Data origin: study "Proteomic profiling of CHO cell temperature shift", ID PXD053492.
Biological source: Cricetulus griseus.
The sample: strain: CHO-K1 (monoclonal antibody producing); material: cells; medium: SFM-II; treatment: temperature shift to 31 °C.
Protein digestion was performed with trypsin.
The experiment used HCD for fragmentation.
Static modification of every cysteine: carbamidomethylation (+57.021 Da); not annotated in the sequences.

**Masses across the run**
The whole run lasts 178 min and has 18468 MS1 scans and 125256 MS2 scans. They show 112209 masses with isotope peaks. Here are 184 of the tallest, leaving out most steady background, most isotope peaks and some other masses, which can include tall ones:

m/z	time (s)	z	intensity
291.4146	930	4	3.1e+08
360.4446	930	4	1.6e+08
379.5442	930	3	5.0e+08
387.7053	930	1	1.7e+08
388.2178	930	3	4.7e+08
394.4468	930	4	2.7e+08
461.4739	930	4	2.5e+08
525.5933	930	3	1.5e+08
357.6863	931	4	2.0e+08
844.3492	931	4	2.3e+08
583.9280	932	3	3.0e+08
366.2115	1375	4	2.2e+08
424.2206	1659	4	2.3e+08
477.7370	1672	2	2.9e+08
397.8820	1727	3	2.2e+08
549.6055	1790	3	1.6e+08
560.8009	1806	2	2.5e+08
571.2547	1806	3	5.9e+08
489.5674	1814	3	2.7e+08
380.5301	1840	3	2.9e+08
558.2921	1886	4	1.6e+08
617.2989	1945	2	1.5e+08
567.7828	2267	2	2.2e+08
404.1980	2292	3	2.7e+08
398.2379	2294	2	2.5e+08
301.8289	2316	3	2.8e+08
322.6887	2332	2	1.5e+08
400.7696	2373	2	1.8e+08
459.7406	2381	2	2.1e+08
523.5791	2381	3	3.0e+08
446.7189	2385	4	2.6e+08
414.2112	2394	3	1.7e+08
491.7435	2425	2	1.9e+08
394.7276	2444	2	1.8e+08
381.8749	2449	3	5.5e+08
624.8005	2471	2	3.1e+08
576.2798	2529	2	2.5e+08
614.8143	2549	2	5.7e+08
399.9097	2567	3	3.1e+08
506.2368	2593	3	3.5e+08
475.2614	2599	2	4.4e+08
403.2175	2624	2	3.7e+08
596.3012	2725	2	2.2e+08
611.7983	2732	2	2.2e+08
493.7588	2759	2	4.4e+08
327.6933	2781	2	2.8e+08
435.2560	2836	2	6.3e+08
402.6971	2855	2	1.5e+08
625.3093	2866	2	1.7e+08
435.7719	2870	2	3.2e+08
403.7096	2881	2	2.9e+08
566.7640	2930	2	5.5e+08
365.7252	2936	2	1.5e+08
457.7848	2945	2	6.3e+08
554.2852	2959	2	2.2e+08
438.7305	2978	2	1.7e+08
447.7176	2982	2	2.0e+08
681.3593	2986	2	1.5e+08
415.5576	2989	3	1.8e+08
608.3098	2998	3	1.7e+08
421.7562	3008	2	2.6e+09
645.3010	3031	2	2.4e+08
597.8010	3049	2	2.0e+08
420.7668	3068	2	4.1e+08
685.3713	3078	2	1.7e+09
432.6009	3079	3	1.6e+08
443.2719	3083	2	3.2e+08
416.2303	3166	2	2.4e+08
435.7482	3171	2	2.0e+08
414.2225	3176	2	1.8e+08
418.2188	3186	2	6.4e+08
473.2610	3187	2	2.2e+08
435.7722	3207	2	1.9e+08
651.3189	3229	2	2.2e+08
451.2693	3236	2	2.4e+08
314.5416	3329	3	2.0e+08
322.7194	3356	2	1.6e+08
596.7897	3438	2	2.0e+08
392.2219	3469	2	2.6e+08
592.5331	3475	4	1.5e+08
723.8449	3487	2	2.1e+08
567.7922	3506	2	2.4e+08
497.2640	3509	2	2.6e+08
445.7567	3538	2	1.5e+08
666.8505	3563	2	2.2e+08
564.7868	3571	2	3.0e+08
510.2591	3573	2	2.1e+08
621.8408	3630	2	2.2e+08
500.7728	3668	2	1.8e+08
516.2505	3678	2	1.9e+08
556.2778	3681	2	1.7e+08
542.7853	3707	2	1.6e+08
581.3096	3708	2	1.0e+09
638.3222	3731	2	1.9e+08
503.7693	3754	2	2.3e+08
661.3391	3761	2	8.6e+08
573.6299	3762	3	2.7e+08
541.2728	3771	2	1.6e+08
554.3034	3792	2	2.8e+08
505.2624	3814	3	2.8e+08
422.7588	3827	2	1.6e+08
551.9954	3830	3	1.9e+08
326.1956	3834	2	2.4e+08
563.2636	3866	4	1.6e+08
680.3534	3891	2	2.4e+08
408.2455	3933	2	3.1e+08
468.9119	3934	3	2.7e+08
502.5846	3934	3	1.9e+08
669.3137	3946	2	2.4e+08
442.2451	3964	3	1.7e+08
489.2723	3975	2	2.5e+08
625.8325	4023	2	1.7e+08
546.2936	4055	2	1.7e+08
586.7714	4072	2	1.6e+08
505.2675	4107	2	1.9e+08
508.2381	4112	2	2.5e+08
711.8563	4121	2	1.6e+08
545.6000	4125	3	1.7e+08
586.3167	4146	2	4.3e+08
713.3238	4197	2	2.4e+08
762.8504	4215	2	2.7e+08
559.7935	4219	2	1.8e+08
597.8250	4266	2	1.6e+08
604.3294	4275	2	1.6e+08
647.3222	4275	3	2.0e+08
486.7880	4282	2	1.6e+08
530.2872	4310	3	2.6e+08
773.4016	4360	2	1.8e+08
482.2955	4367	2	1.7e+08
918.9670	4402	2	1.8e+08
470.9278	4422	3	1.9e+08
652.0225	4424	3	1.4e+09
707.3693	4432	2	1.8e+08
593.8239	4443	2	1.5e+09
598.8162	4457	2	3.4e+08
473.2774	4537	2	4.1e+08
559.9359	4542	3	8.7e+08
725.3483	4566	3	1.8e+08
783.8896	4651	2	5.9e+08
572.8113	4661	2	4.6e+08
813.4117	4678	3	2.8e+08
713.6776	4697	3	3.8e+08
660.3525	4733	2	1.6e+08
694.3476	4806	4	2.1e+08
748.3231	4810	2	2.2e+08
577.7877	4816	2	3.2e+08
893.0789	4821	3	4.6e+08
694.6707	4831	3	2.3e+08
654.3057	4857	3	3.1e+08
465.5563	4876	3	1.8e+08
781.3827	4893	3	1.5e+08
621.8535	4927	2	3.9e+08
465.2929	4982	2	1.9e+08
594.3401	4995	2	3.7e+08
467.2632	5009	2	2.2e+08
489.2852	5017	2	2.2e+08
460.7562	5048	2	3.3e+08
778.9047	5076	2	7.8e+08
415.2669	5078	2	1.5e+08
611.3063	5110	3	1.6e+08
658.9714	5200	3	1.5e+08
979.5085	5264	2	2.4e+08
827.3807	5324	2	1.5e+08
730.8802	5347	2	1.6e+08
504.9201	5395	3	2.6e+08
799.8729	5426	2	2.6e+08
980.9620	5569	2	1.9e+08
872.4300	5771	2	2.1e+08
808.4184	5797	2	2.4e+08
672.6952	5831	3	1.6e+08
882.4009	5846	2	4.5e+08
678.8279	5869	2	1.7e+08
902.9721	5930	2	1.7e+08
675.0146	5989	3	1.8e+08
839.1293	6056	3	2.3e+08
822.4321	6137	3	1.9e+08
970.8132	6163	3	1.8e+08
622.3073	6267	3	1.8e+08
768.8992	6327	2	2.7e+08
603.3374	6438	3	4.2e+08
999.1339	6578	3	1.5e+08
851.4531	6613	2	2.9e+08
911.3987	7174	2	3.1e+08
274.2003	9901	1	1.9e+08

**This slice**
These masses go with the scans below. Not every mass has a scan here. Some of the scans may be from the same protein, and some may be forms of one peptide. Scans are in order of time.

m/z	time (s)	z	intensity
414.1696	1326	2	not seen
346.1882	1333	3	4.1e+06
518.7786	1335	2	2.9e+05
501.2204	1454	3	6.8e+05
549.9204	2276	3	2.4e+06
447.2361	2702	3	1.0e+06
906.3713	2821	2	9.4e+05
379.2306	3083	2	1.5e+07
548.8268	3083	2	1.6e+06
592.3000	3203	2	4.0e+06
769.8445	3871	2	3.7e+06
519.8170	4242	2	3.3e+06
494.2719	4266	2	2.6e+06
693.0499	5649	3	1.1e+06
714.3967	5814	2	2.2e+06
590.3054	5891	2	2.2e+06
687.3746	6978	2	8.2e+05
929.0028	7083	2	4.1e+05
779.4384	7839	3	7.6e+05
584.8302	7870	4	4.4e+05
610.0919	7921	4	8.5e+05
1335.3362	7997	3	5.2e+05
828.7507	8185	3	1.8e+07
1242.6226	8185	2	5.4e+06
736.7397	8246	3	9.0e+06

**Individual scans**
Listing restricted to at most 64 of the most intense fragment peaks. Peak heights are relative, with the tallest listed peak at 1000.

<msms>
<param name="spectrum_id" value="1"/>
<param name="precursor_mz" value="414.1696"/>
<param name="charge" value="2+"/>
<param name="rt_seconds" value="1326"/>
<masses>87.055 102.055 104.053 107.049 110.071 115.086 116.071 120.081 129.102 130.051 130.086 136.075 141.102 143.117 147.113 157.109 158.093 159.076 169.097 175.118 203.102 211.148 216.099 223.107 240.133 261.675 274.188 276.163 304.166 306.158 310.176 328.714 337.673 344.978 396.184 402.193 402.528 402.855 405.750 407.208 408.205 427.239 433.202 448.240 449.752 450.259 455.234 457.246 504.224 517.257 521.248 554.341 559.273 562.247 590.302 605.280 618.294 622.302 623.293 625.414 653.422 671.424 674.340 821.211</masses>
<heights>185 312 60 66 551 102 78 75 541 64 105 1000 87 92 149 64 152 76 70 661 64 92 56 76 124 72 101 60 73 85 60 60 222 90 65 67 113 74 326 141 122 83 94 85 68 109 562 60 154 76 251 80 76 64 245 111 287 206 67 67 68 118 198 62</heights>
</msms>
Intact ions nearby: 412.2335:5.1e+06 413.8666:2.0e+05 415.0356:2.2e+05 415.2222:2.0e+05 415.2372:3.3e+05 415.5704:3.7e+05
Best match: no confident match

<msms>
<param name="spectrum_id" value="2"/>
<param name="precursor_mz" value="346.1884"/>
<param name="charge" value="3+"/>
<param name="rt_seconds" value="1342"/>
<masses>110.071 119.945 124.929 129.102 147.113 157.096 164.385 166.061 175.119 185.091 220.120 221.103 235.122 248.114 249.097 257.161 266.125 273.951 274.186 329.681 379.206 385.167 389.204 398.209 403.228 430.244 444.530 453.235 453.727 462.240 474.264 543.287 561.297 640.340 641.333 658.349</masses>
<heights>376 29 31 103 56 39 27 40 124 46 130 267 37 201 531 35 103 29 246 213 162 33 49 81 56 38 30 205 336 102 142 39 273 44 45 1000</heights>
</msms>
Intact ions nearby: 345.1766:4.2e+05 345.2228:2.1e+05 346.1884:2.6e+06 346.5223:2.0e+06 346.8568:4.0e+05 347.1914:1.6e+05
Best match: LQHPSAEVR, probability 0.99
From: HEAT repeat-containing protein 3 (Heatr3, A0A8C2N3W2)
Annotation: Imm-H = 110.071; PS-CO internal = 157.096; y1 = 175.119; PS internal = 185.091; y6^3 = 220.120; y2-NH3 = 257.161; QH internal = 266.125; y2 = 274.186; y6^2 = 329.681; b3 = 379.206; PSAE internal = 385.167; y7-H2O^2 = 389.204; y7^2 = 398.209; y3 = 403.228; y8-H2O^2 = 453.235; y8-NH3^2 = 453.727; y8^2 = 462.240; y4 = 474.264; y5-H2O = 543.287; y5 = 561.297; y6-H2O = 640.340; y6-NH3 = 641.333; y6 = 658.349

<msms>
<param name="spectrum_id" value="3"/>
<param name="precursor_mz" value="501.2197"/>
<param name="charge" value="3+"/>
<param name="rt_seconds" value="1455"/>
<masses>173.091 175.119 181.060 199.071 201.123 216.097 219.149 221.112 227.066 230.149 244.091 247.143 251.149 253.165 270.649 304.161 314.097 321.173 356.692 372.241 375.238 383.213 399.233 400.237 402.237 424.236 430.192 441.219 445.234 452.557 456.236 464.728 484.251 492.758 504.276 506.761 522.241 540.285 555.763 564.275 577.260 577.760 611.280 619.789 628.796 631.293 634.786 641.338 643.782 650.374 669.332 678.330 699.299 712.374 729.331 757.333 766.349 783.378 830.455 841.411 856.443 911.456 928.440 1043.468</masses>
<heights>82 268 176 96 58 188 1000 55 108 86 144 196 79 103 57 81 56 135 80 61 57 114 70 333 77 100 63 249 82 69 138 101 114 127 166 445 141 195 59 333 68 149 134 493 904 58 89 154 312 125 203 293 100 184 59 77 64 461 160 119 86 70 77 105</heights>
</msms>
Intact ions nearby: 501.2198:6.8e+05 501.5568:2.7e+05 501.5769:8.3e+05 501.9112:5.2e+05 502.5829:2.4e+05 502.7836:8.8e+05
Best match: SQDQDSEAHELSR, probability 0.99
From: Zinc finger CCCH domain-containing protein 18 isoform X1 (Zc3h18, A0A9J7FTE6)
Annotation: y1 = 175.119; b2-NH3 = 199.071; b2 = 216.097; b3-NH3 = 314.097; y5^2 = 321.173; y6^2 = 356.692; y3 = 375.238; y8^2 = 464.728; y4 = 504.276; y9^2 = 522.241; y10-H2O^2 = 577.260; y10-NH3^2 = 577.760; y11-H2O^2 = 634.786; y5 = 641.338; y11^2 = 643.782; y12-NH3^2 = 699.299; y6 = 712.374; y7 = 841.411; y8 = 928.440; y9 = 1043.468

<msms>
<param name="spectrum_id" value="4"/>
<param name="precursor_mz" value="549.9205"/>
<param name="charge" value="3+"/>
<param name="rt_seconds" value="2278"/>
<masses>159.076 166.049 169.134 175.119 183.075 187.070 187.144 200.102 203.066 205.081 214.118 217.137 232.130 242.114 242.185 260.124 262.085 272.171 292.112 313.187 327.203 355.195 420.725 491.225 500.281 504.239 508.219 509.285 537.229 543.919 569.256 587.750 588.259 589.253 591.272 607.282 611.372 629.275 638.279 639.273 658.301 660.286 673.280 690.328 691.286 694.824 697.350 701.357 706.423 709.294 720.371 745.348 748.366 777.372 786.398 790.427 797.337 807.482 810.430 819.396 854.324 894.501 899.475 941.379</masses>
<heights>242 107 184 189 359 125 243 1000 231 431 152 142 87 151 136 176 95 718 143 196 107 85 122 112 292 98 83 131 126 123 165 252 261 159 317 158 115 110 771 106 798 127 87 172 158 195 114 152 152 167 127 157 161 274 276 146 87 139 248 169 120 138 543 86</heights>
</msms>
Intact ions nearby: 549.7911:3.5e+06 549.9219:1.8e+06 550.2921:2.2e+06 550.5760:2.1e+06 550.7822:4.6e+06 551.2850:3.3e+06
Best match: ASTGPPIWFPGDSCR, probability 0.90
From: Phenylalanine--tRNA ligase beta subunit (Farsb, A0A9J7F7M2)
Annotation: b2 = 159.076; y1 = 175.119; a3 = 232.130; b3-H2O = 242.114; b3 = 260.124; p-H2O^3 = 543.919; y9^2 = 569.256; y6 = 691.286; y12^2 = 694.824; y13^2 = 745.348
Looks chimeric with: AQLKPPATSDA, 2+, precursor 549.79. Ions: b2 = 200.102; y2 = 205.081; y3 = 292.112; b3 = 313.187; y7 = 658.301; b7 = 706.423; y8 = 786.398; b9 = 894.501

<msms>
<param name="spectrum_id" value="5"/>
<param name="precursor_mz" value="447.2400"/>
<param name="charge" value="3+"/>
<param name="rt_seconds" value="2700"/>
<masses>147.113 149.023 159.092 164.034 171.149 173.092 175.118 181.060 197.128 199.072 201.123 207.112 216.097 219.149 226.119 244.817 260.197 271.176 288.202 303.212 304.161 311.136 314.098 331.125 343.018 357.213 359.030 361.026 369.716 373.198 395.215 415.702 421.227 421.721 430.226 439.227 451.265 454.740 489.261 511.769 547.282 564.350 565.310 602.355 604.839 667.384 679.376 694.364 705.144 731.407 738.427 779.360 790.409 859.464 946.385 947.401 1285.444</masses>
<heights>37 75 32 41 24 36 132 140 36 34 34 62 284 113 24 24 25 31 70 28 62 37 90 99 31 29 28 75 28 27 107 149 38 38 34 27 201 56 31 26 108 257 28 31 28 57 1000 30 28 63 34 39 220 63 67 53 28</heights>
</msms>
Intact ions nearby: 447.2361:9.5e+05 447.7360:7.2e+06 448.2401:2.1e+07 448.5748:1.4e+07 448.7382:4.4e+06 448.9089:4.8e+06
Best match: FVAYQEAVEKR, probability 0.90
From: HEAT repeat-containing protein 3 (Heatr3, A0A8C2N3W2)
Annotation: y1 = 175.118; a2 = 219.149; y2 = 303.212; y7-H2O^2 = 421.227; y7-NH3^2 = 421.721; y8^2 = 511.769; y9^2 = 547.282; y5 = 602.355; y6 = 731.407; y7 = 859.464

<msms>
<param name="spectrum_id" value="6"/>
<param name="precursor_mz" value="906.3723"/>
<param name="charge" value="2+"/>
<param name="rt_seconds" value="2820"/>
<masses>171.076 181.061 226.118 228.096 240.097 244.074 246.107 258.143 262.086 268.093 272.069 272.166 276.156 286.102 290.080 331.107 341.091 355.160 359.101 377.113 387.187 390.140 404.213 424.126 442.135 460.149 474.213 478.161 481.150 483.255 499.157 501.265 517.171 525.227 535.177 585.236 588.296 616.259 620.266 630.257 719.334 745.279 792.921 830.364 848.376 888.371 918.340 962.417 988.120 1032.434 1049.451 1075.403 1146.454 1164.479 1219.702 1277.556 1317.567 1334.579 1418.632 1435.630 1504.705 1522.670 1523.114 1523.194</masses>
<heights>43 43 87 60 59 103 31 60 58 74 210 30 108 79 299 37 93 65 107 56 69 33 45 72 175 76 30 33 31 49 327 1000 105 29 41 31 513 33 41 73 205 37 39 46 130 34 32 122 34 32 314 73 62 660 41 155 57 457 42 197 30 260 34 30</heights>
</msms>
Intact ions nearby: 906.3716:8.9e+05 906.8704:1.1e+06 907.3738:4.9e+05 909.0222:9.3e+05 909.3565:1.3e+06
Best match: ECSTGLDSNEMSPQEK, probability 0.99
From: HEAT repeat-containing protein 3 (Heatr3, A0A8C2N3W2)
Annotation: PQ internal = 226.118; STG-H2O internal = 228.096; STG internal = 246.107; y2-H2O = 258.143; a2 = 262.086; b2-H2O = 272.069; y2 = 276.156; b2 = 290.080; PQE internal = 355.160; b3-H2O = 359.101; b3 = 377.113; y3-NH3 = 387.187; y3 = 404.213; b4-H2O = 460.149; b4 = 478.161; y4-H2O = 483.255; y4 = 501.265; b5-H2O = 517.171; y9^2 = 525.227; b5 = 535.177; y5 = 588.296; b6-H2O = 630.257; y6 = 719.334; b7-H2O = 745.279; y7-H2O = 830.364; y7 = 848.376; y8 = 962.417; y9-NH3 = 1032.434; y9 = 1049.451; b10-H2O = 1075.403; y10-H2O = 1146.454; y10 = 1164.479; y11 = 1277.556; y12-NH3 = 1317.567; y12 = 1334.579; y13 = 1435.630; y14 = 1522.670

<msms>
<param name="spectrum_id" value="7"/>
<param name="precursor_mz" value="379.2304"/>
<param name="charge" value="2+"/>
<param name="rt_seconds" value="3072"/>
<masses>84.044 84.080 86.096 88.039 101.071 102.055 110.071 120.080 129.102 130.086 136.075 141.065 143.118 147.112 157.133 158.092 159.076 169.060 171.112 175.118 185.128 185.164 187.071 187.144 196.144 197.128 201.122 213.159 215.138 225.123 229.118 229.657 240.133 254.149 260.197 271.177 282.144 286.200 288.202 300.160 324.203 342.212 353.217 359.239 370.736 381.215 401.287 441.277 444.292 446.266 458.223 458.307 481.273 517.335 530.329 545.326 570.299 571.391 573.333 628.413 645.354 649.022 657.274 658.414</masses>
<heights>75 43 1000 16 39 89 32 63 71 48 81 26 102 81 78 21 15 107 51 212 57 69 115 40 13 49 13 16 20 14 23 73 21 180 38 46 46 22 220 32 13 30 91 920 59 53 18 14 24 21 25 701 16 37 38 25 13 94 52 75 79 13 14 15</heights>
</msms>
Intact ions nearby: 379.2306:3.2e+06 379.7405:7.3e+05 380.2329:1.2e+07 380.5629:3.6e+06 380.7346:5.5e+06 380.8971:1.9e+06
Best match: EGIVALR, probability 0.95
From: T-complex protein 1 subunit zeta (Cct6a, G3I2M1)
Annotation: Imm-E-H2O = 84.044; Imm-L/I = 86.096; a1 = 102.055; GI-CO internal = 143.118; AL-CO internal = 157.133; y1-NH3 = 158.092; a2 = 159.076; b2-H2O = 169.060; GI internal = 171.112; y1 = 175.118; AL internal = 185.128; IV-CO internal = 185.164; b2 = 187.071; IV internal = 213.159; y4^2 = 229.657; y2-NH3 = 271.177; b3-H2O = 282.144; y5^2 = 286.200; y2 = 288.202; y3-NH3 = 342.212; y3 = 359.239; b4-H2O = 381.215; y4-NH3 = 441.277; y4 = 458.307; y5 = 571.391; y6 = 628.413

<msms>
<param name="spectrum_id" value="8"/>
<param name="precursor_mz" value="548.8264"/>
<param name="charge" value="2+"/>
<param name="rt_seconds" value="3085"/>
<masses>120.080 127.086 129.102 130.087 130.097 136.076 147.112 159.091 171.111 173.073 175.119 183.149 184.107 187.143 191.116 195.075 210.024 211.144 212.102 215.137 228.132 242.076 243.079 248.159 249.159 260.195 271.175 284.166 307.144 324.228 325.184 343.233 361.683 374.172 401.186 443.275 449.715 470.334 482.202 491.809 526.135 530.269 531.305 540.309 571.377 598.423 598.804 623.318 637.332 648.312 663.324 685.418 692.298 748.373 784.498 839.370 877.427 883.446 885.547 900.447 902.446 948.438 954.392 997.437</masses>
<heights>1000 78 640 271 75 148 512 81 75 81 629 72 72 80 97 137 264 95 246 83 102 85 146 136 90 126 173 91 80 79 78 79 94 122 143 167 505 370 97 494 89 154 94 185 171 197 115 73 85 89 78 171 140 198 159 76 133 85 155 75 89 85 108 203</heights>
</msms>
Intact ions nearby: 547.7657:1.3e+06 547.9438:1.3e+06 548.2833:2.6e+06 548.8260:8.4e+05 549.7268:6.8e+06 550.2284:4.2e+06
Best match: NPTWKPLIK, probability 0.99
From: HEAT repeat-containing protein 3 (Heatr3, A0A8C2N3W2)
Annotation: y1-H2O = 129.102; y1-NH3 = 130.087; y1 = 147.112; Imm-W = 159.091; a2 = 184.107; b2-NH3 = 195.075; b2 = 212.102; y2 = 260.195; PLI internal = 324.228; y7^2 = 443.275; y4 = 470.334; b4-NH3 = 482.202; y8^2 = 491.809; p-NH3^2 = 540.309; y5 = 598.423; y6 = 784.498; y7 = 885.547

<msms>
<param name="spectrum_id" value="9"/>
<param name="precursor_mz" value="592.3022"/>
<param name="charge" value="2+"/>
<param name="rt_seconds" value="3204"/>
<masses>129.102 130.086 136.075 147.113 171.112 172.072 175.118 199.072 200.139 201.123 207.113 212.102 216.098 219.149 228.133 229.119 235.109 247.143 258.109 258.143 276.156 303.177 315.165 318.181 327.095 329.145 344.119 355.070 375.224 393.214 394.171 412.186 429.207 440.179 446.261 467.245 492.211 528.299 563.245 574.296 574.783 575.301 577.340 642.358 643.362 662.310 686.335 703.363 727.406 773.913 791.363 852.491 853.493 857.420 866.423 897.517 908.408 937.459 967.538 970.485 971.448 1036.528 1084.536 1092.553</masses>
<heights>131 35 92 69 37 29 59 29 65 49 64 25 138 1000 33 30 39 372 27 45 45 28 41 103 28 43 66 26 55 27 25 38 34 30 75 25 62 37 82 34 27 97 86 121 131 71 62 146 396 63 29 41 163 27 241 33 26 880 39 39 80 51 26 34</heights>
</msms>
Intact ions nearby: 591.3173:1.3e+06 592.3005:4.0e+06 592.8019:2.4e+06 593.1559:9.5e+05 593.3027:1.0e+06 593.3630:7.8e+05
Best match: FVAYQEAVEK, probability 0.99
From: HEAT repeat-containing protein 3 (Heatr3, A0A8C2N3W2)
Annotation: y1-H2O = 129.102; y1-NH3 = 130.086; Imm-Y = 136.075; y1 = 147.113; VA internal = 171.112; VE-CO internal = 201.123; AY-CO internal = 207.113; a2 = 219.149; VE internal = 229.119; AY internal = 235.109; b2 = 247.143; QE internal = 258.109; y2-H2O = 258.143; y2 = 276.156; b3 = 318.181; QEA internal = 329.145; y3 = 375.224; y4 = 446.261; AYQE internal = 492.211; y5 = 575.301; y6-NH3 = 686.335; y6 = 703.363; b7-H2O = 791.363; y7 = 866.423; y8 = 937.459; y9 = 1036.528

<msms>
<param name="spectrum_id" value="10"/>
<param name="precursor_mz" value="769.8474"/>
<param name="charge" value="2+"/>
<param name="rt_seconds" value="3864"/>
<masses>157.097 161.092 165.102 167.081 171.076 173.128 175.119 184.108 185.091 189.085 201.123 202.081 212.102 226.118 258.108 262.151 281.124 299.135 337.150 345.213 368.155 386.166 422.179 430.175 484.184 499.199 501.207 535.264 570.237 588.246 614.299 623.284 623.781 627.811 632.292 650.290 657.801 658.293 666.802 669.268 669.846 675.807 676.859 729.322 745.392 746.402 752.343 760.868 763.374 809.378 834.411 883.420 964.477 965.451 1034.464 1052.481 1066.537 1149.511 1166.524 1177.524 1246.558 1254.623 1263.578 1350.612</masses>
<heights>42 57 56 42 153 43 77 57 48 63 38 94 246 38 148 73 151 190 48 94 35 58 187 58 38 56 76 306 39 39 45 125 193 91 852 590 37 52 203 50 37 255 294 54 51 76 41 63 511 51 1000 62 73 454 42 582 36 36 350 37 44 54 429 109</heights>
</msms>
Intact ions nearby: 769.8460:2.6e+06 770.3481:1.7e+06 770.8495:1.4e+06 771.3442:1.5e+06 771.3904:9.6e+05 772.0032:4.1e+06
Best match: TSSPNSMAIDICSR, probability 0.99
From: HEAT repeat-containing protein 3 (Heatr3, A0A8C2N3W2)
Annotation: SP-CO internal = 157.097; a2 = 161.092; SP-H2O internal = 167.081; b2-H2O = 171.076; y1 = 175.119; PN-CO internal = 184.108; SP internal = 185.091; b2 = 189.085; NS internal = 202.081; PN internal = 212.102; b3-H2O = 258.108; y2 = 262.151; SPN-H2O internal = 281.124; SPN internal = 299.135; SSPN internal = 386.166; y3 = 422.179; PNSM internal = 430.175; PNSMA internal = 501.207; y4 = 535.264; PNSMAI internal = 614.299; y11-H2O^2 = 623.284; y11-NH3^2 = 623.781; y11^2 = 632.292; y5 = 650.290; y12-H2O^2 = 666.802; y12^2 = 675.807; y6 = 763.374; y7 = 834.411; y8 = 965.451; y9-H2O = 1034.464; y9 = 1052.481; y10 = 1166.524; y11-NH3 = 1246.558; y11 = 1263.578; y12 = 1350.612

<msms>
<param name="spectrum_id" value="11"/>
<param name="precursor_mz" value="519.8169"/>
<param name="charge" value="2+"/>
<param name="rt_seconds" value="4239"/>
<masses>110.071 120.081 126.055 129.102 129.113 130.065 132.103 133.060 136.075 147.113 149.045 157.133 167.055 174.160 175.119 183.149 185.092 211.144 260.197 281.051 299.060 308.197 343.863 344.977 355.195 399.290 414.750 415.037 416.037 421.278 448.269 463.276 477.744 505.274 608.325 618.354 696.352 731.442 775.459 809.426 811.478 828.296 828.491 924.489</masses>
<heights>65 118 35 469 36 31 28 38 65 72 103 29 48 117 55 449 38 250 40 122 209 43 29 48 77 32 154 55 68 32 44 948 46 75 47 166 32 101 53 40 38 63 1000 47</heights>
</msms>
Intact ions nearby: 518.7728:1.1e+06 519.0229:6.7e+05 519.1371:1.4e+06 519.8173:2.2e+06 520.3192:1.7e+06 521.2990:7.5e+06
Best match: LPPILTSAAR, probability 0.99
From: Bifunctional coenzyme A synthase (Coasy, G3HLX5)
Annotation: Imm-R = 129.113; y1 = 175.119; a2 = 183.149; b2 = 211.144; b3 = 308.197; y8^2 = 414.750; b4 = 421.278; y9^2 = 463.276; y5 = 505.274; y6 = 618.354; y7 = 731.442; b8-H2O = 775.459; y8-NH3 = 811.478; y8 = 828.491

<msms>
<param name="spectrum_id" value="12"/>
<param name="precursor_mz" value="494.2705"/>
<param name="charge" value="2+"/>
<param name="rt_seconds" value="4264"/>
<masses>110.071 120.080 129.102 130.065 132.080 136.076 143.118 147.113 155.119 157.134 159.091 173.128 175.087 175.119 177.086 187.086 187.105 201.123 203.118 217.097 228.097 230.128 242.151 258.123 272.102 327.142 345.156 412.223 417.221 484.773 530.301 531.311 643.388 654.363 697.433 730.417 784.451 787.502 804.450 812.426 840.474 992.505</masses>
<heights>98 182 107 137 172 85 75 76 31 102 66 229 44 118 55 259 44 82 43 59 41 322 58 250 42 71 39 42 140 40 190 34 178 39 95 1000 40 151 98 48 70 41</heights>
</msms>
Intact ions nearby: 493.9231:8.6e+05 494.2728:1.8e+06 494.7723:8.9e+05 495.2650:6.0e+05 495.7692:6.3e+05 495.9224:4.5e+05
Best match: AWSLLQNR, probability 0.99
From: Bifunctional coenzyme A synthase (Coasy, G3HLX5)
Annotation: Imm-W = 159.091; SL-CO internal = 173.128; y1 = 175.119; SL internal = 201.123; a2 = 230.128; LQ internal = 242.151; b2 = 258.123; b3-H2O = 327.142; b3 = 345.156; y3 = 417.221; y4 = 530.301; y5 = 643.388; y6 = 730.417

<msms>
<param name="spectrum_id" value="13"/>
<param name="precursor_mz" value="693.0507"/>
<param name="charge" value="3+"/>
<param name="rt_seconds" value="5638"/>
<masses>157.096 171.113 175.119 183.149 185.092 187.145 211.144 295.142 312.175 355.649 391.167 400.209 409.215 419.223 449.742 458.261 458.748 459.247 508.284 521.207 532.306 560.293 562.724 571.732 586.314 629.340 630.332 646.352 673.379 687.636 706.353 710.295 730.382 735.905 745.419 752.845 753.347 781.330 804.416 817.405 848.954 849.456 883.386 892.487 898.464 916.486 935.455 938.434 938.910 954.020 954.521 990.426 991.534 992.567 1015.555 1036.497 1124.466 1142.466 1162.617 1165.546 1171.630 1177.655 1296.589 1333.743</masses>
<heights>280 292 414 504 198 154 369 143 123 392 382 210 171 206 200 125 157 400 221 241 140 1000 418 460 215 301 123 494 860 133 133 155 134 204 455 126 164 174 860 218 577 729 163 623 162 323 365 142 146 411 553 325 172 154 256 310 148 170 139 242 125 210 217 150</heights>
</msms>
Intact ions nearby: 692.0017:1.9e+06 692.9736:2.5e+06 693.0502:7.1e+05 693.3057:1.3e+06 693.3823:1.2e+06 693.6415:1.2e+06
Best match: AVPLPEHGVSVVFVNLGNTK, probability 0.99
From: Methylmalonyl-CoA epimerase, mitochondrial (Mcee, A0A9J7FMS7)
Annotation: b2 = 171.113; y4 = 419.223; y5 = 532.306; y6 = 646.352; y14^2 = 735.905; y7 = 745.419; y16^2 = 848.954; y16^2 M+1 = 849.456; y8 = 892.487; y18^2 = 954.020; y18^2 M+1 = 954.521; y11 = 1177.655; y13 = 1333.743

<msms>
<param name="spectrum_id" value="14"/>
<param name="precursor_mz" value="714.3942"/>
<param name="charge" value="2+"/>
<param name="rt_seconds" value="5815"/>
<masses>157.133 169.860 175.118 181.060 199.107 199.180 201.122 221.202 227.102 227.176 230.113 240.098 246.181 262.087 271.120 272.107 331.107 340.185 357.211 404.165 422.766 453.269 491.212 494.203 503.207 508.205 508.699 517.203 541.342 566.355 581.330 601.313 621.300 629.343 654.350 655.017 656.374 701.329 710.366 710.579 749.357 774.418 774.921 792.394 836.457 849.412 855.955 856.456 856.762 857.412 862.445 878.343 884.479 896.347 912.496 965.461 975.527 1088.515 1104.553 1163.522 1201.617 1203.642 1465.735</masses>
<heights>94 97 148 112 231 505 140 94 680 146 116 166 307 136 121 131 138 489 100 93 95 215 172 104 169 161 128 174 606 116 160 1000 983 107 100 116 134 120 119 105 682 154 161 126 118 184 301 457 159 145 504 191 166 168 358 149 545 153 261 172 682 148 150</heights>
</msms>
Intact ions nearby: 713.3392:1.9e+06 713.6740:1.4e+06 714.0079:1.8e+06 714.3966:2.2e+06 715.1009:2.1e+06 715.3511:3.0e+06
Best match: LLPELLQPYGER, probability 0.99
From: Bifunctional coenzyme A synthase (Coasy, G3HLX5)
Annotation: y1 = 175.118; a2 = 199.180; b2 = 227.176; LPE internal = 340.185; b4 = 453.269; b5 = 566.355; PELLQ internal = 581.330; y10^2 = 601.313; y5 = 621.300; y6 = 749.357; y7 = 862.445; y8 = 975.527; y9 = 1104.553; y10 = 1201.617

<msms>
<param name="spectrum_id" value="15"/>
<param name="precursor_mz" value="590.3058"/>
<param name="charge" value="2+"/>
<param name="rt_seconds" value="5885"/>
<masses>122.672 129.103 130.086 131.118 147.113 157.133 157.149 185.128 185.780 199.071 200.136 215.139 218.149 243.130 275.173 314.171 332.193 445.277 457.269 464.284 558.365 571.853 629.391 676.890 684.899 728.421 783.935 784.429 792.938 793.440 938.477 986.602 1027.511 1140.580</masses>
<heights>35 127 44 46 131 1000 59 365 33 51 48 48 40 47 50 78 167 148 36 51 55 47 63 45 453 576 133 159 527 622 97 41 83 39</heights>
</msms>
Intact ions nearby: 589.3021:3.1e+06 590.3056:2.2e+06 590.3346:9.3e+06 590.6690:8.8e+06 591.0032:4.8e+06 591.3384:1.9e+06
Best match: none found
Several fragments fit a peptide of similar m/z: ALESPERPFLAILGGAK, 3+, precursor 590.33. Ions: y1 = 147.113; b2 = 185.128; y2 = 218.149; y3 = 275.173; b3 = 314.171; y4 = 332.193; y5 = 445.277; y6 = 558.365; y10 = 986.602

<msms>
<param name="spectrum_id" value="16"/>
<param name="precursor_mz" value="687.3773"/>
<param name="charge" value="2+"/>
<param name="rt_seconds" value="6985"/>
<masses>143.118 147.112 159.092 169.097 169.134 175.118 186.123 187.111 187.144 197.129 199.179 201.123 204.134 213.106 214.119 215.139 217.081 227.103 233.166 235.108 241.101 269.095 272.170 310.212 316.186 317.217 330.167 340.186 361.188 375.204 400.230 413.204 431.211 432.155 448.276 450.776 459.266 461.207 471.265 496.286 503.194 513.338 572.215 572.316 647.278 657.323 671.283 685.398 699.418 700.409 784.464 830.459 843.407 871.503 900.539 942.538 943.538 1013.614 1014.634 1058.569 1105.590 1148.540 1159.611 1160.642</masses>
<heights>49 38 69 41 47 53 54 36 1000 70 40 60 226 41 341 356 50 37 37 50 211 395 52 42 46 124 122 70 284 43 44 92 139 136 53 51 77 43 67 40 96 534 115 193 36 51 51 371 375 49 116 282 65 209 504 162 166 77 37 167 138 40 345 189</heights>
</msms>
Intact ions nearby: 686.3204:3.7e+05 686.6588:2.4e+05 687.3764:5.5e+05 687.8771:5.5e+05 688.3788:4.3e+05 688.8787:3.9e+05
Best match: TLTDIMWPVIGK, probability 0.99
From: Bifunctional coenzyme A synthase (Coasy, G3HLX5)
Annotation: y1 = 147.112; Imm-W = 159.092; y2-H2O = 186.123; a2 = 187.144; b2-H2O = 197.129; y2 = 204.134; b2 = 215.139; TD internal = 217.081; PVI internal = 310.212; b3 = 316.186; y3 = 317.217; LTD internal = 330.167; b4-H2O = 413.204; b4 = 431.211; TDIM internal = 461.207; y5 = 513.338; b6-H2O = 657.323; y6 = 699.418; y7 = 830.459; b7-H2O = 843.407; y8 = 943.538; y9 = 1058.569; y10 = 1159.611

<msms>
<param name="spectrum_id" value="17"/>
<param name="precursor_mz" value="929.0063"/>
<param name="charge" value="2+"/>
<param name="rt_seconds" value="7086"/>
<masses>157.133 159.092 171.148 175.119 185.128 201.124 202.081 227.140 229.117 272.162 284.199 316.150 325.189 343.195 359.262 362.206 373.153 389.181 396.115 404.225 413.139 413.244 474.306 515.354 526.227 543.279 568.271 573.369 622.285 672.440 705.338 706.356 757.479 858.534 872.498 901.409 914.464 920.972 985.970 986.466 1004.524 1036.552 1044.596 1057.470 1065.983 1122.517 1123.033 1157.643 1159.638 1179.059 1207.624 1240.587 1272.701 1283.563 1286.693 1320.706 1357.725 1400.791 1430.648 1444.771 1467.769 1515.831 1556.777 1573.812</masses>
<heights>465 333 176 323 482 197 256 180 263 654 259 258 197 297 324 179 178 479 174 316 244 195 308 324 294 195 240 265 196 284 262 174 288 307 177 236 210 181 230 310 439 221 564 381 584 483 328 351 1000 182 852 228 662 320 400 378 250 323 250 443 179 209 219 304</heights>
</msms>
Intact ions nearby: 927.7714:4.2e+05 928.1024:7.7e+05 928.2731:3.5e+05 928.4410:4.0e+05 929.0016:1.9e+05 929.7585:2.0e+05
Best match: SALANQIDWTEIGVIVK, probability 0.99
From: Ribosome quality control complex subunit NEMF (LOC100771080, A0A8C2MHG6)
Annotation: Imm-W = 159.092; b3 = 272.162; b4-H2O = 325.189; b4 = 343.195; y3 = 359.262; y5 = 515.354; b6-NH3 = 568.271; y7 = 757.479; y8 = 858.534; y9 = 1044.596; y10 = 1159.638; y11 = 1272.701; y12 = 1400.791
Looks chimeric with: AIVESAENLEEVVSVLR, 2+, precursor 929.00. Ions: y1 = 175.119; b2 = 185.128; b3 = 284.199; y5 = 573.369; y6 = 672.440; y10 = 1157.643; y11 = 1286.693; y12 = 1357.725; y14 = 1573.812

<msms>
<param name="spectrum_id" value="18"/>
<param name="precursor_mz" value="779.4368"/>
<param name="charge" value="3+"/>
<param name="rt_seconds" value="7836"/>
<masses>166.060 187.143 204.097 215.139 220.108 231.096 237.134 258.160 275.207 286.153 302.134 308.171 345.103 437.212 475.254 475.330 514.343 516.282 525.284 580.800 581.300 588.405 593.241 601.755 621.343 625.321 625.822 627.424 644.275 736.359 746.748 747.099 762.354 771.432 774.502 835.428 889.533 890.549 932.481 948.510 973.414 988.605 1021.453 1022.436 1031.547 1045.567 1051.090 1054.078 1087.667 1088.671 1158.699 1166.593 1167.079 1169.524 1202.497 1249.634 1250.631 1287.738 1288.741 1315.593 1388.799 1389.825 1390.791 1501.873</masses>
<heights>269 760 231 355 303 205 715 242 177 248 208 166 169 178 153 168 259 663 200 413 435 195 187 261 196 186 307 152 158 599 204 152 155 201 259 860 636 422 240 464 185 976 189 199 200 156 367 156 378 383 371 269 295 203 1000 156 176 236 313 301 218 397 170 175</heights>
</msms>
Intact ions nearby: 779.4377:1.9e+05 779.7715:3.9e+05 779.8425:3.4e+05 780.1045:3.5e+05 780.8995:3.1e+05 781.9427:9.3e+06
Best match: VHAELADVLTEAVVDSVLSIKK, probability 0.99
From: T-complex protein 1 subunit zeta (Cct6a, G3I2M1)
Annotation: LT-CO internal = 187.143; LT internal = 215.139; TE internal = 231.096; b2 = 237.134; y2 = 275.207; TEA internal = 302.134; b3 = 308.171; b4 = 437.212; y4 = 475.330; b10-H2O^2 = 516.282; b10^2 = 525.284; b11-H2O^2 = 580.800; b11-H2O^2 M+1 = 581.300; y5 = 588.405; b6 = 621.343; b12^2 = 625.321; b7 = 736.359; y7 = 774.502; b8 = 835.428; y8 = 889.533; b9 = 948.510; y9 = 988.605; b20^2 = 1031.547; y10 = 1087.667; y10 M+1 = 1088.671; y11 = 1158.699; b12 = 1249.634; b12 M+1 = 1250.631; y12 = 1287.738; y12 M+1 = 1288.741; y13 = 1388.799; y14 = 1501.873

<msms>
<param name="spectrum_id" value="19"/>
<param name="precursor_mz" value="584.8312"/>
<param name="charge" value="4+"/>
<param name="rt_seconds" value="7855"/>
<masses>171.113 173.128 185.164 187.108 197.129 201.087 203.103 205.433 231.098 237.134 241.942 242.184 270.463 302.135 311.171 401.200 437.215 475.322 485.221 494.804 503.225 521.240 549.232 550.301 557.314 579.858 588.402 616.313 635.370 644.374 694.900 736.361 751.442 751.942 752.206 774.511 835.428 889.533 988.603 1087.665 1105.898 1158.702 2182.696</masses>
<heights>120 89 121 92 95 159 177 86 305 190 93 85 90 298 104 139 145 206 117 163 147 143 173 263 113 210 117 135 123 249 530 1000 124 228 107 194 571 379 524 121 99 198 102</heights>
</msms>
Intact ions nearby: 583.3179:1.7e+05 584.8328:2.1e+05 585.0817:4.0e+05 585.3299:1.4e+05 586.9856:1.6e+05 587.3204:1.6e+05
The same neutral mass as scan 18, at another charge and at about the same time. Shared peaks include scan 18's b8, y4, y5, y7, y8, y9, y10 and y11.
Best match: VHAELADVLTEAVVDSVLSIKK, probability 0.99
From: T-complex protein 1 subunit zeta (Cct6a, G3I2M1)
Annotation: AV internal = 171.113; SV internal = 187.108; AE internal = 201.087; TE-CO internal = 203.103; TE internal = 231.098; b2 = 237.134; IK internal = 242.184; TEA internal = 302.135; b6^2 = 311.171; TEAV internal = 401.200; b4 = 437.215; y4 = 475.322; y9^2 = 494.804; b5 = 550.301; y11^2 = 579.858; y5 = 588.402; b12-H2O^2 = 616.313; y12-H2O^2 = 635.370; y12^2 = 644.374; y13^2 = 694.900; b7 = 736.361; y14^2 = 751.442; y7 = 774.511; b8 = 835.428; y8 = 889.533; y9 = 988.603; y10 = 1087.665; y11 = 1158.702

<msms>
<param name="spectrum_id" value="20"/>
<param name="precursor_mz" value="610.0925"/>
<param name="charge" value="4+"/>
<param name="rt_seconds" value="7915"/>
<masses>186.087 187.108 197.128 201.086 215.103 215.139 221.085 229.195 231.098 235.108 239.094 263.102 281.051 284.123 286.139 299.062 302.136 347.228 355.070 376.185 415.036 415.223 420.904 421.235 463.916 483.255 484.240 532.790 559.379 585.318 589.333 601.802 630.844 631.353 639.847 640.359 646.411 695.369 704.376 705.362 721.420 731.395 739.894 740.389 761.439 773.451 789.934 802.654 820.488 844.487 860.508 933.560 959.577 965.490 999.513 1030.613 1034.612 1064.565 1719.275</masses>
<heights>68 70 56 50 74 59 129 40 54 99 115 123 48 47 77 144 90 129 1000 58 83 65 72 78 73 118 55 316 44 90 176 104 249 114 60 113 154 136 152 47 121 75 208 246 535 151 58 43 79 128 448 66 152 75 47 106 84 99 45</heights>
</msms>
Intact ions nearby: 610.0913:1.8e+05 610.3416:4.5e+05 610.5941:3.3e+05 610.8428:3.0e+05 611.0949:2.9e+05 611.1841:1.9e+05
Best match: TKVHAELADVLTEAVVDSVLSIK, probability 0.99
From: T-complex protein 1 subunit zeta (Cct6a, G3I2M1)
Annotation: SV internal = 187.108; LT-H2O internal = 197.128; AE internal = 201.086; DV internal = 215.103; LT internal = 215.139; TE internal = 231.098; TEA-H2O internal = 284.123; ADV internal = 286.139; TEA internal = 302.136; y3 = 347.228; b9^2 = 483.255; b10^2 = 532.790; y5 = 559.379; b11^2 = 589.333; y6 = 646.411; b13-H2O^2 = 695.369; b13^2 = 704.376; b14^2 = 739.894; b14^2 M+1 = 740.389; y7 = 761.439; y8 = 860.508; y9 = 959.577; y10 = 1030.613; b10 = 1064.565

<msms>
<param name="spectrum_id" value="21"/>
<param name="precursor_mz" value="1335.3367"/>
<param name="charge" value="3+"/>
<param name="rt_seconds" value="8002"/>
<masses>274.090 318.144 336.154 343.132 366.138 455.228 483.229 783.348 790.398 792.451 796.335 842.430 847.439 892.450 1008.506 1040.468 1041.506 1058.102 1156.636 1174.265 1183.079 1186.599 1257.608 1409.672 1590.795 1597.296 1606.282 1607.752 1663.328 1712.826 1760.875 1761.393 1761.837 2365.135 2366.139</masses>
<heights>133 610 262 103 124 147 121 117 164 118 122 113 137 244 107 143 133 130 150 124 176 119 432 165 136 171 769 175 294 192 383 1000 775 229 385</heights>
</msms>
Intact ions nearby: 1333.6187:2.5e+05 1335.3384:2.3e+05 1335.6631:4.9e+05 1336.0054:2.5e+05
Best match: STFFPVLPSVQNLAHPPEVVMTDFQTLDGSQYNPVK with an M+1 precursor, probability 0.60
From: Bifunctional coenzyme A synthase (Coasy, G3HLX5), if the peptide is right
Annotation: b3-H2O = 318.144; b3 = 336.154; a4 = 455.228; b4 = 483.229; y8 = 892.450; y21^2 = 1183.079; b11-NH3 = 1186.599; y29-H2O^2 = 1597.296; y29^2 = 1606.282; y15 = 1712.826; y32^2 = 1760.875; y21 = 2365.135; y21 M+1 = 2366.139

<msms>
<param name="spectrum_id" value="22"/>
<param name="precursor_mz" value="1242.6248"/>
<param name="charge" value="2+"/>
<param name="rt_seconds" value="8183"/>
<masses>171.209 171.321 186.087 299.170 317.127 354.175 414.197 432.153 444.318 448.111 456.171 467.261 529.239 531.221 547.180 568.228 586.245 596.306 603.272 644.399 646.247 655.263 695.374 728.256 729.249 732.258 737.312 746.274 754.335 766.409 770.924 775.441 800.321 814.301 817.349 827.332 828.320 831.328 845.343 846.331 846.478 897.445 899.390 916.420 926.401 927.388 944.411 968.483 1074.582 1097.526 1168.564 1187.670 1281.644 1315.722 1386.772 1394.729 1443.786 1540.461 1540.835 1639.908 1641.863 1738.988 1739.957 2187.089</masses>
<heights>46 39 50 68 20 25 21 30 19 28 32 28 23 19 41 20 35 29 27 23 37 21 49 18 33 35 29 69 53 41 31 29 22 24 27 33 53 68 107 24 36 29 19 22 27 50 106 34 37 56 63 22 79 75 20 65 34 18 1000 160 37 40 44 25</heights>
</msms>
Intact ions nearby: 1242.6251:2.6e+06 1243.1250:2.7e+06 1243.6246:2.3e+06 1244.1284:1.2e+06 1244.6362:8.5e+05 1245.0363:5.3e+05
Best match: NAIDDGCVVPGAGAIEVAMAEALIK, probability 0.99
From: T-complex protein 1 subunit zeta (Cct6a, G3I2M1)
Annotation: b2 = 186.087; b3 = 299.170; GCV internal = 317.127; PGAGA internal = 354.175; b4 = 414.197; DGCV internal = 432.153; y4 = 444.318; DDGC internal = 448.111; PGAGAI internal = 467.261; b6-H2O = 568.228; b6 = 586.245; y6 = 644.399; b7-H2O = 728.256; b7-NH3 = 729.249; b7 = 746.274; y16^2 = 770.924; y7 = 775.441; a8 = 817.349; b8-H2O = 827.332; b8-NH3 = 828.320; b8 = 845.343; y8 = 846.478; a9 = 916.420; b9-H2O = 926.401; b9-NH3 = 927.388; b9 = 944.411; y10 = 1074.582; y11 = 1187.670; y13 = 1315.722; y14 = 1386.772; y15 = 1443.786; y16 = 1540.835; y17 = 1639.908; y18 = 1738.988

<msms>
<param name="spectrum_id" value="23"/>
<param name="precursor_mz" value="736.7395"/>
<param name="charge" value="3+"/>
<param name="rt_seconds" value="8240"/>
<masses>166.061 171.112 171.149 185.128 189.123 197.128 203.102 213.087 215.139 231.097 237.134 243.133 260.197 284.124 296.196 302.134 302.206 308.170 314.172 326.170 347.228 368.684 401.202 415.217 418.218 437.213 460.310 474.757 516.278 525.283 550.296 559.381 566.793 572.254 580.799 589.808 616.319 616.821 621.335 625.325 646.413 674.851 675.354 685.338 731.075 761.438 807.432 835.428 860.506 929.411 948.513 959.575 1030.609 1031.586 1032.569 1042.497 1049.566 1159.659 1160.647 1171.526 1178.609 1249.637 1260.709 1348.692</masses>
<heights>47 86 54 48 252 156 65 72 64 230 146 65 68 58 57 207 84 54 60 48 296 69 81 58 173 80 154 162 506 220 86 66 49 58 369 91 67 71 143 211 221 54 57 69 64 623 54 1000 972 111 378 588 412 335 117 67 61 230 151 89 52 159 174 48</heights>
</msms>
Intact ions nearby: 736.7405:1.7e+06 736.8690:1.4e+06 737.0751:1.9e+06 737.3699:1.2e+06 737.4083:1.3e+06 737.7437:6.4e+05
Relative to scan 18, the neutral mass is about 128.09 Da lighter. Recurring here: that scan's b3, b4, b6, b8, b9, b10^2, b12 and b12^2. Shifted by that mass: scan 18's y5 to 460.310 (y4 here), y7 to 646.413 (y6 here), y8 to 761.438 (y7 here), y9 to 860.506 (y8 here), y10 to 959.575 (y9 here).
Best match: VHAELADVLTEAVVDSVLSIK, probability 0.99
From: T-complex protein 1 subunit zeta (Cct6a, G3I2M1)
Annotation: AV internal = 171.112; LT-H2O internal = 197.128; TE-CO internal = 203.102; TE-H2O internal = 213.087; LT internal = 215.139; TE internal = 231.097; b2 = 237.134; EL internal = 243.133; y2 = 260.197; TEA-H2O internal = 284.124; TEA internal = 302.134; b3 = 308.170; y3 = 347.228; b7^2 = 368.684; TEAV internal = 401.202; LTEA internal = 415.217; b8^2 = 418.218; b4 = 437.213; y4 = 460.310; b9^2 = 474.757; b10-H2O^2 = 516.278; b10^2 = 525.283; b5 = 550.296; y5 = 559.381; b11-H2O^2 = 580.799; b11^2 = 589.808; b12-H2O^2 = 616.319; b12-H2O^2 M+1 = 616.821; b6 = 621.335; b12^2 = 625.325; y6 = 646.413; b13^2 = 674.851; b13^2 M+1 = 675.354; y7 = 761.438; a8 = 807.432; b8 = 835.428; y8 = 860.506; b9 = 948.513; y9 = 959.575; y10 = 1030.609; b10 = 1049.566; y11 = 1159.659; b11 = 1178.609; b12 = 1249.637; y12 = 1260.709; b13 = 1348.692
Looks chimeric with: ALEEELEDLELGL, 2+, precursor 736.87. Ions: b2 = 185.128; y2 = 189.123; y3 = 302.206; b3 = 314.172; b5 = 572.254; b6 = 685.338; b8 = 929.411; b9 = 1042.497; b10 = 1171.526

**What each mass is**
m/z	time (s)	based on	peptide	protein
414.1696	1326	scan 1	unknown	-
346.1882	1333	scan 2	LQHPSAEVR	Heatr3
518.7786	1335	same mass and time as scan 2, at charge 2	LQHPSAEVR	Heatr3
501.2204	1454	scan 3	SQDQDSEAHELSR	Zc3h18
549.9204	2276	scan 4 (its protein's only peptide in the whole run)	ASTGPPIWFPGDSCR	Farsb (rests on one peptide)
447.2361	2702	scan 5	FVAYQEAVEKR	Heatr3
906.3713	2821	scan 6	ECSTGLDSNEMSPQEK	Heatr3
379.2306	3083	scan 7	EGIVALR	Cct6a
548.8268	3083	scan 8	NPTWKPLIK	Heatr3
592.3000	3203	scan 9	FVAYQEAVEK	Heatr3
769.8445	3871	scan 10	TSSPNSMAIDICSR	Heatr3
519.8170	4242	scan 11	LPPILTSAAR	Coasy
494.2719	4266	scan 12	AWSLLQNR	Coasy
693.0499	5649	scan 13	AVPLPEHGVSVVFVNLGNTK	Mcee
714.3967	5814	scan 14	LLPELLQPYGER	Coasy
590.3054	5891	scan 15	unknown	-
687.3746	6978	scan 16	TLTDIMWPVIGK	Coasy
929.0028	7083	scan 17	SALANQIDWTEIGVIVK	Ribosome quality control complex subunit NEMF (A0A8C2MHG6)
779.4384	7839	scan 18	VHAELADVLTEAVVDSVLSIKK	Cct6a
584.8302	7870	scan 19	VHAELADVLTEAVVDSVLSIKK	Cct6a
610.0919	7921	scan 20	TKVHAELADVLTEAVVDSVLSIK	Cct6a
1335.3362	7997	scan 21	STFFPVLPSVQNLAHPPEVVMTDFQTLDGSQYNPVK with an M+1 precursor (uncertain)	Coasy, if the peptide is right
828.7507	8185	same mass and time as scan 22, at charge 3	NAIDDGCVVPGAGAIEVAMAEALIK	Cct6a
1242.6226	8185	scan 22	NAIDDGCVVPGAGAIEVAMAEALIK	Cct6a
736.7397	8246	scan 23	VHAELADVLTEAVVDSVLSIK	Cct6a

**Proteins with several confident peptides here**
- Scans 2, 5, 6, 8, 9 and 10: 6 peptides of HEAT repeat-containing protein 3 (Heatr3, A0A8C2N3W2). These scans cover residues 47-55, 133-148, 435-457 and 667-677 of its 680 residues.
- Scans 7, 18, 19, 20, 22 and 23: 5 peptides of T-complex protein 1 subunit zeta (Cct6a, G3I2M1). These scans cover residues 158-181, 308-314 and 400-424 of its 531 residues.
- Scans 11, 12, 14 and 16: 4 peptides of Bifunctional coenzyme A synthase (Coasy, G3HLX5). These scans cover residues 22-31, 235-246, 438-449 and 547-554 of its 563 residues. Scan 21 may belong here too.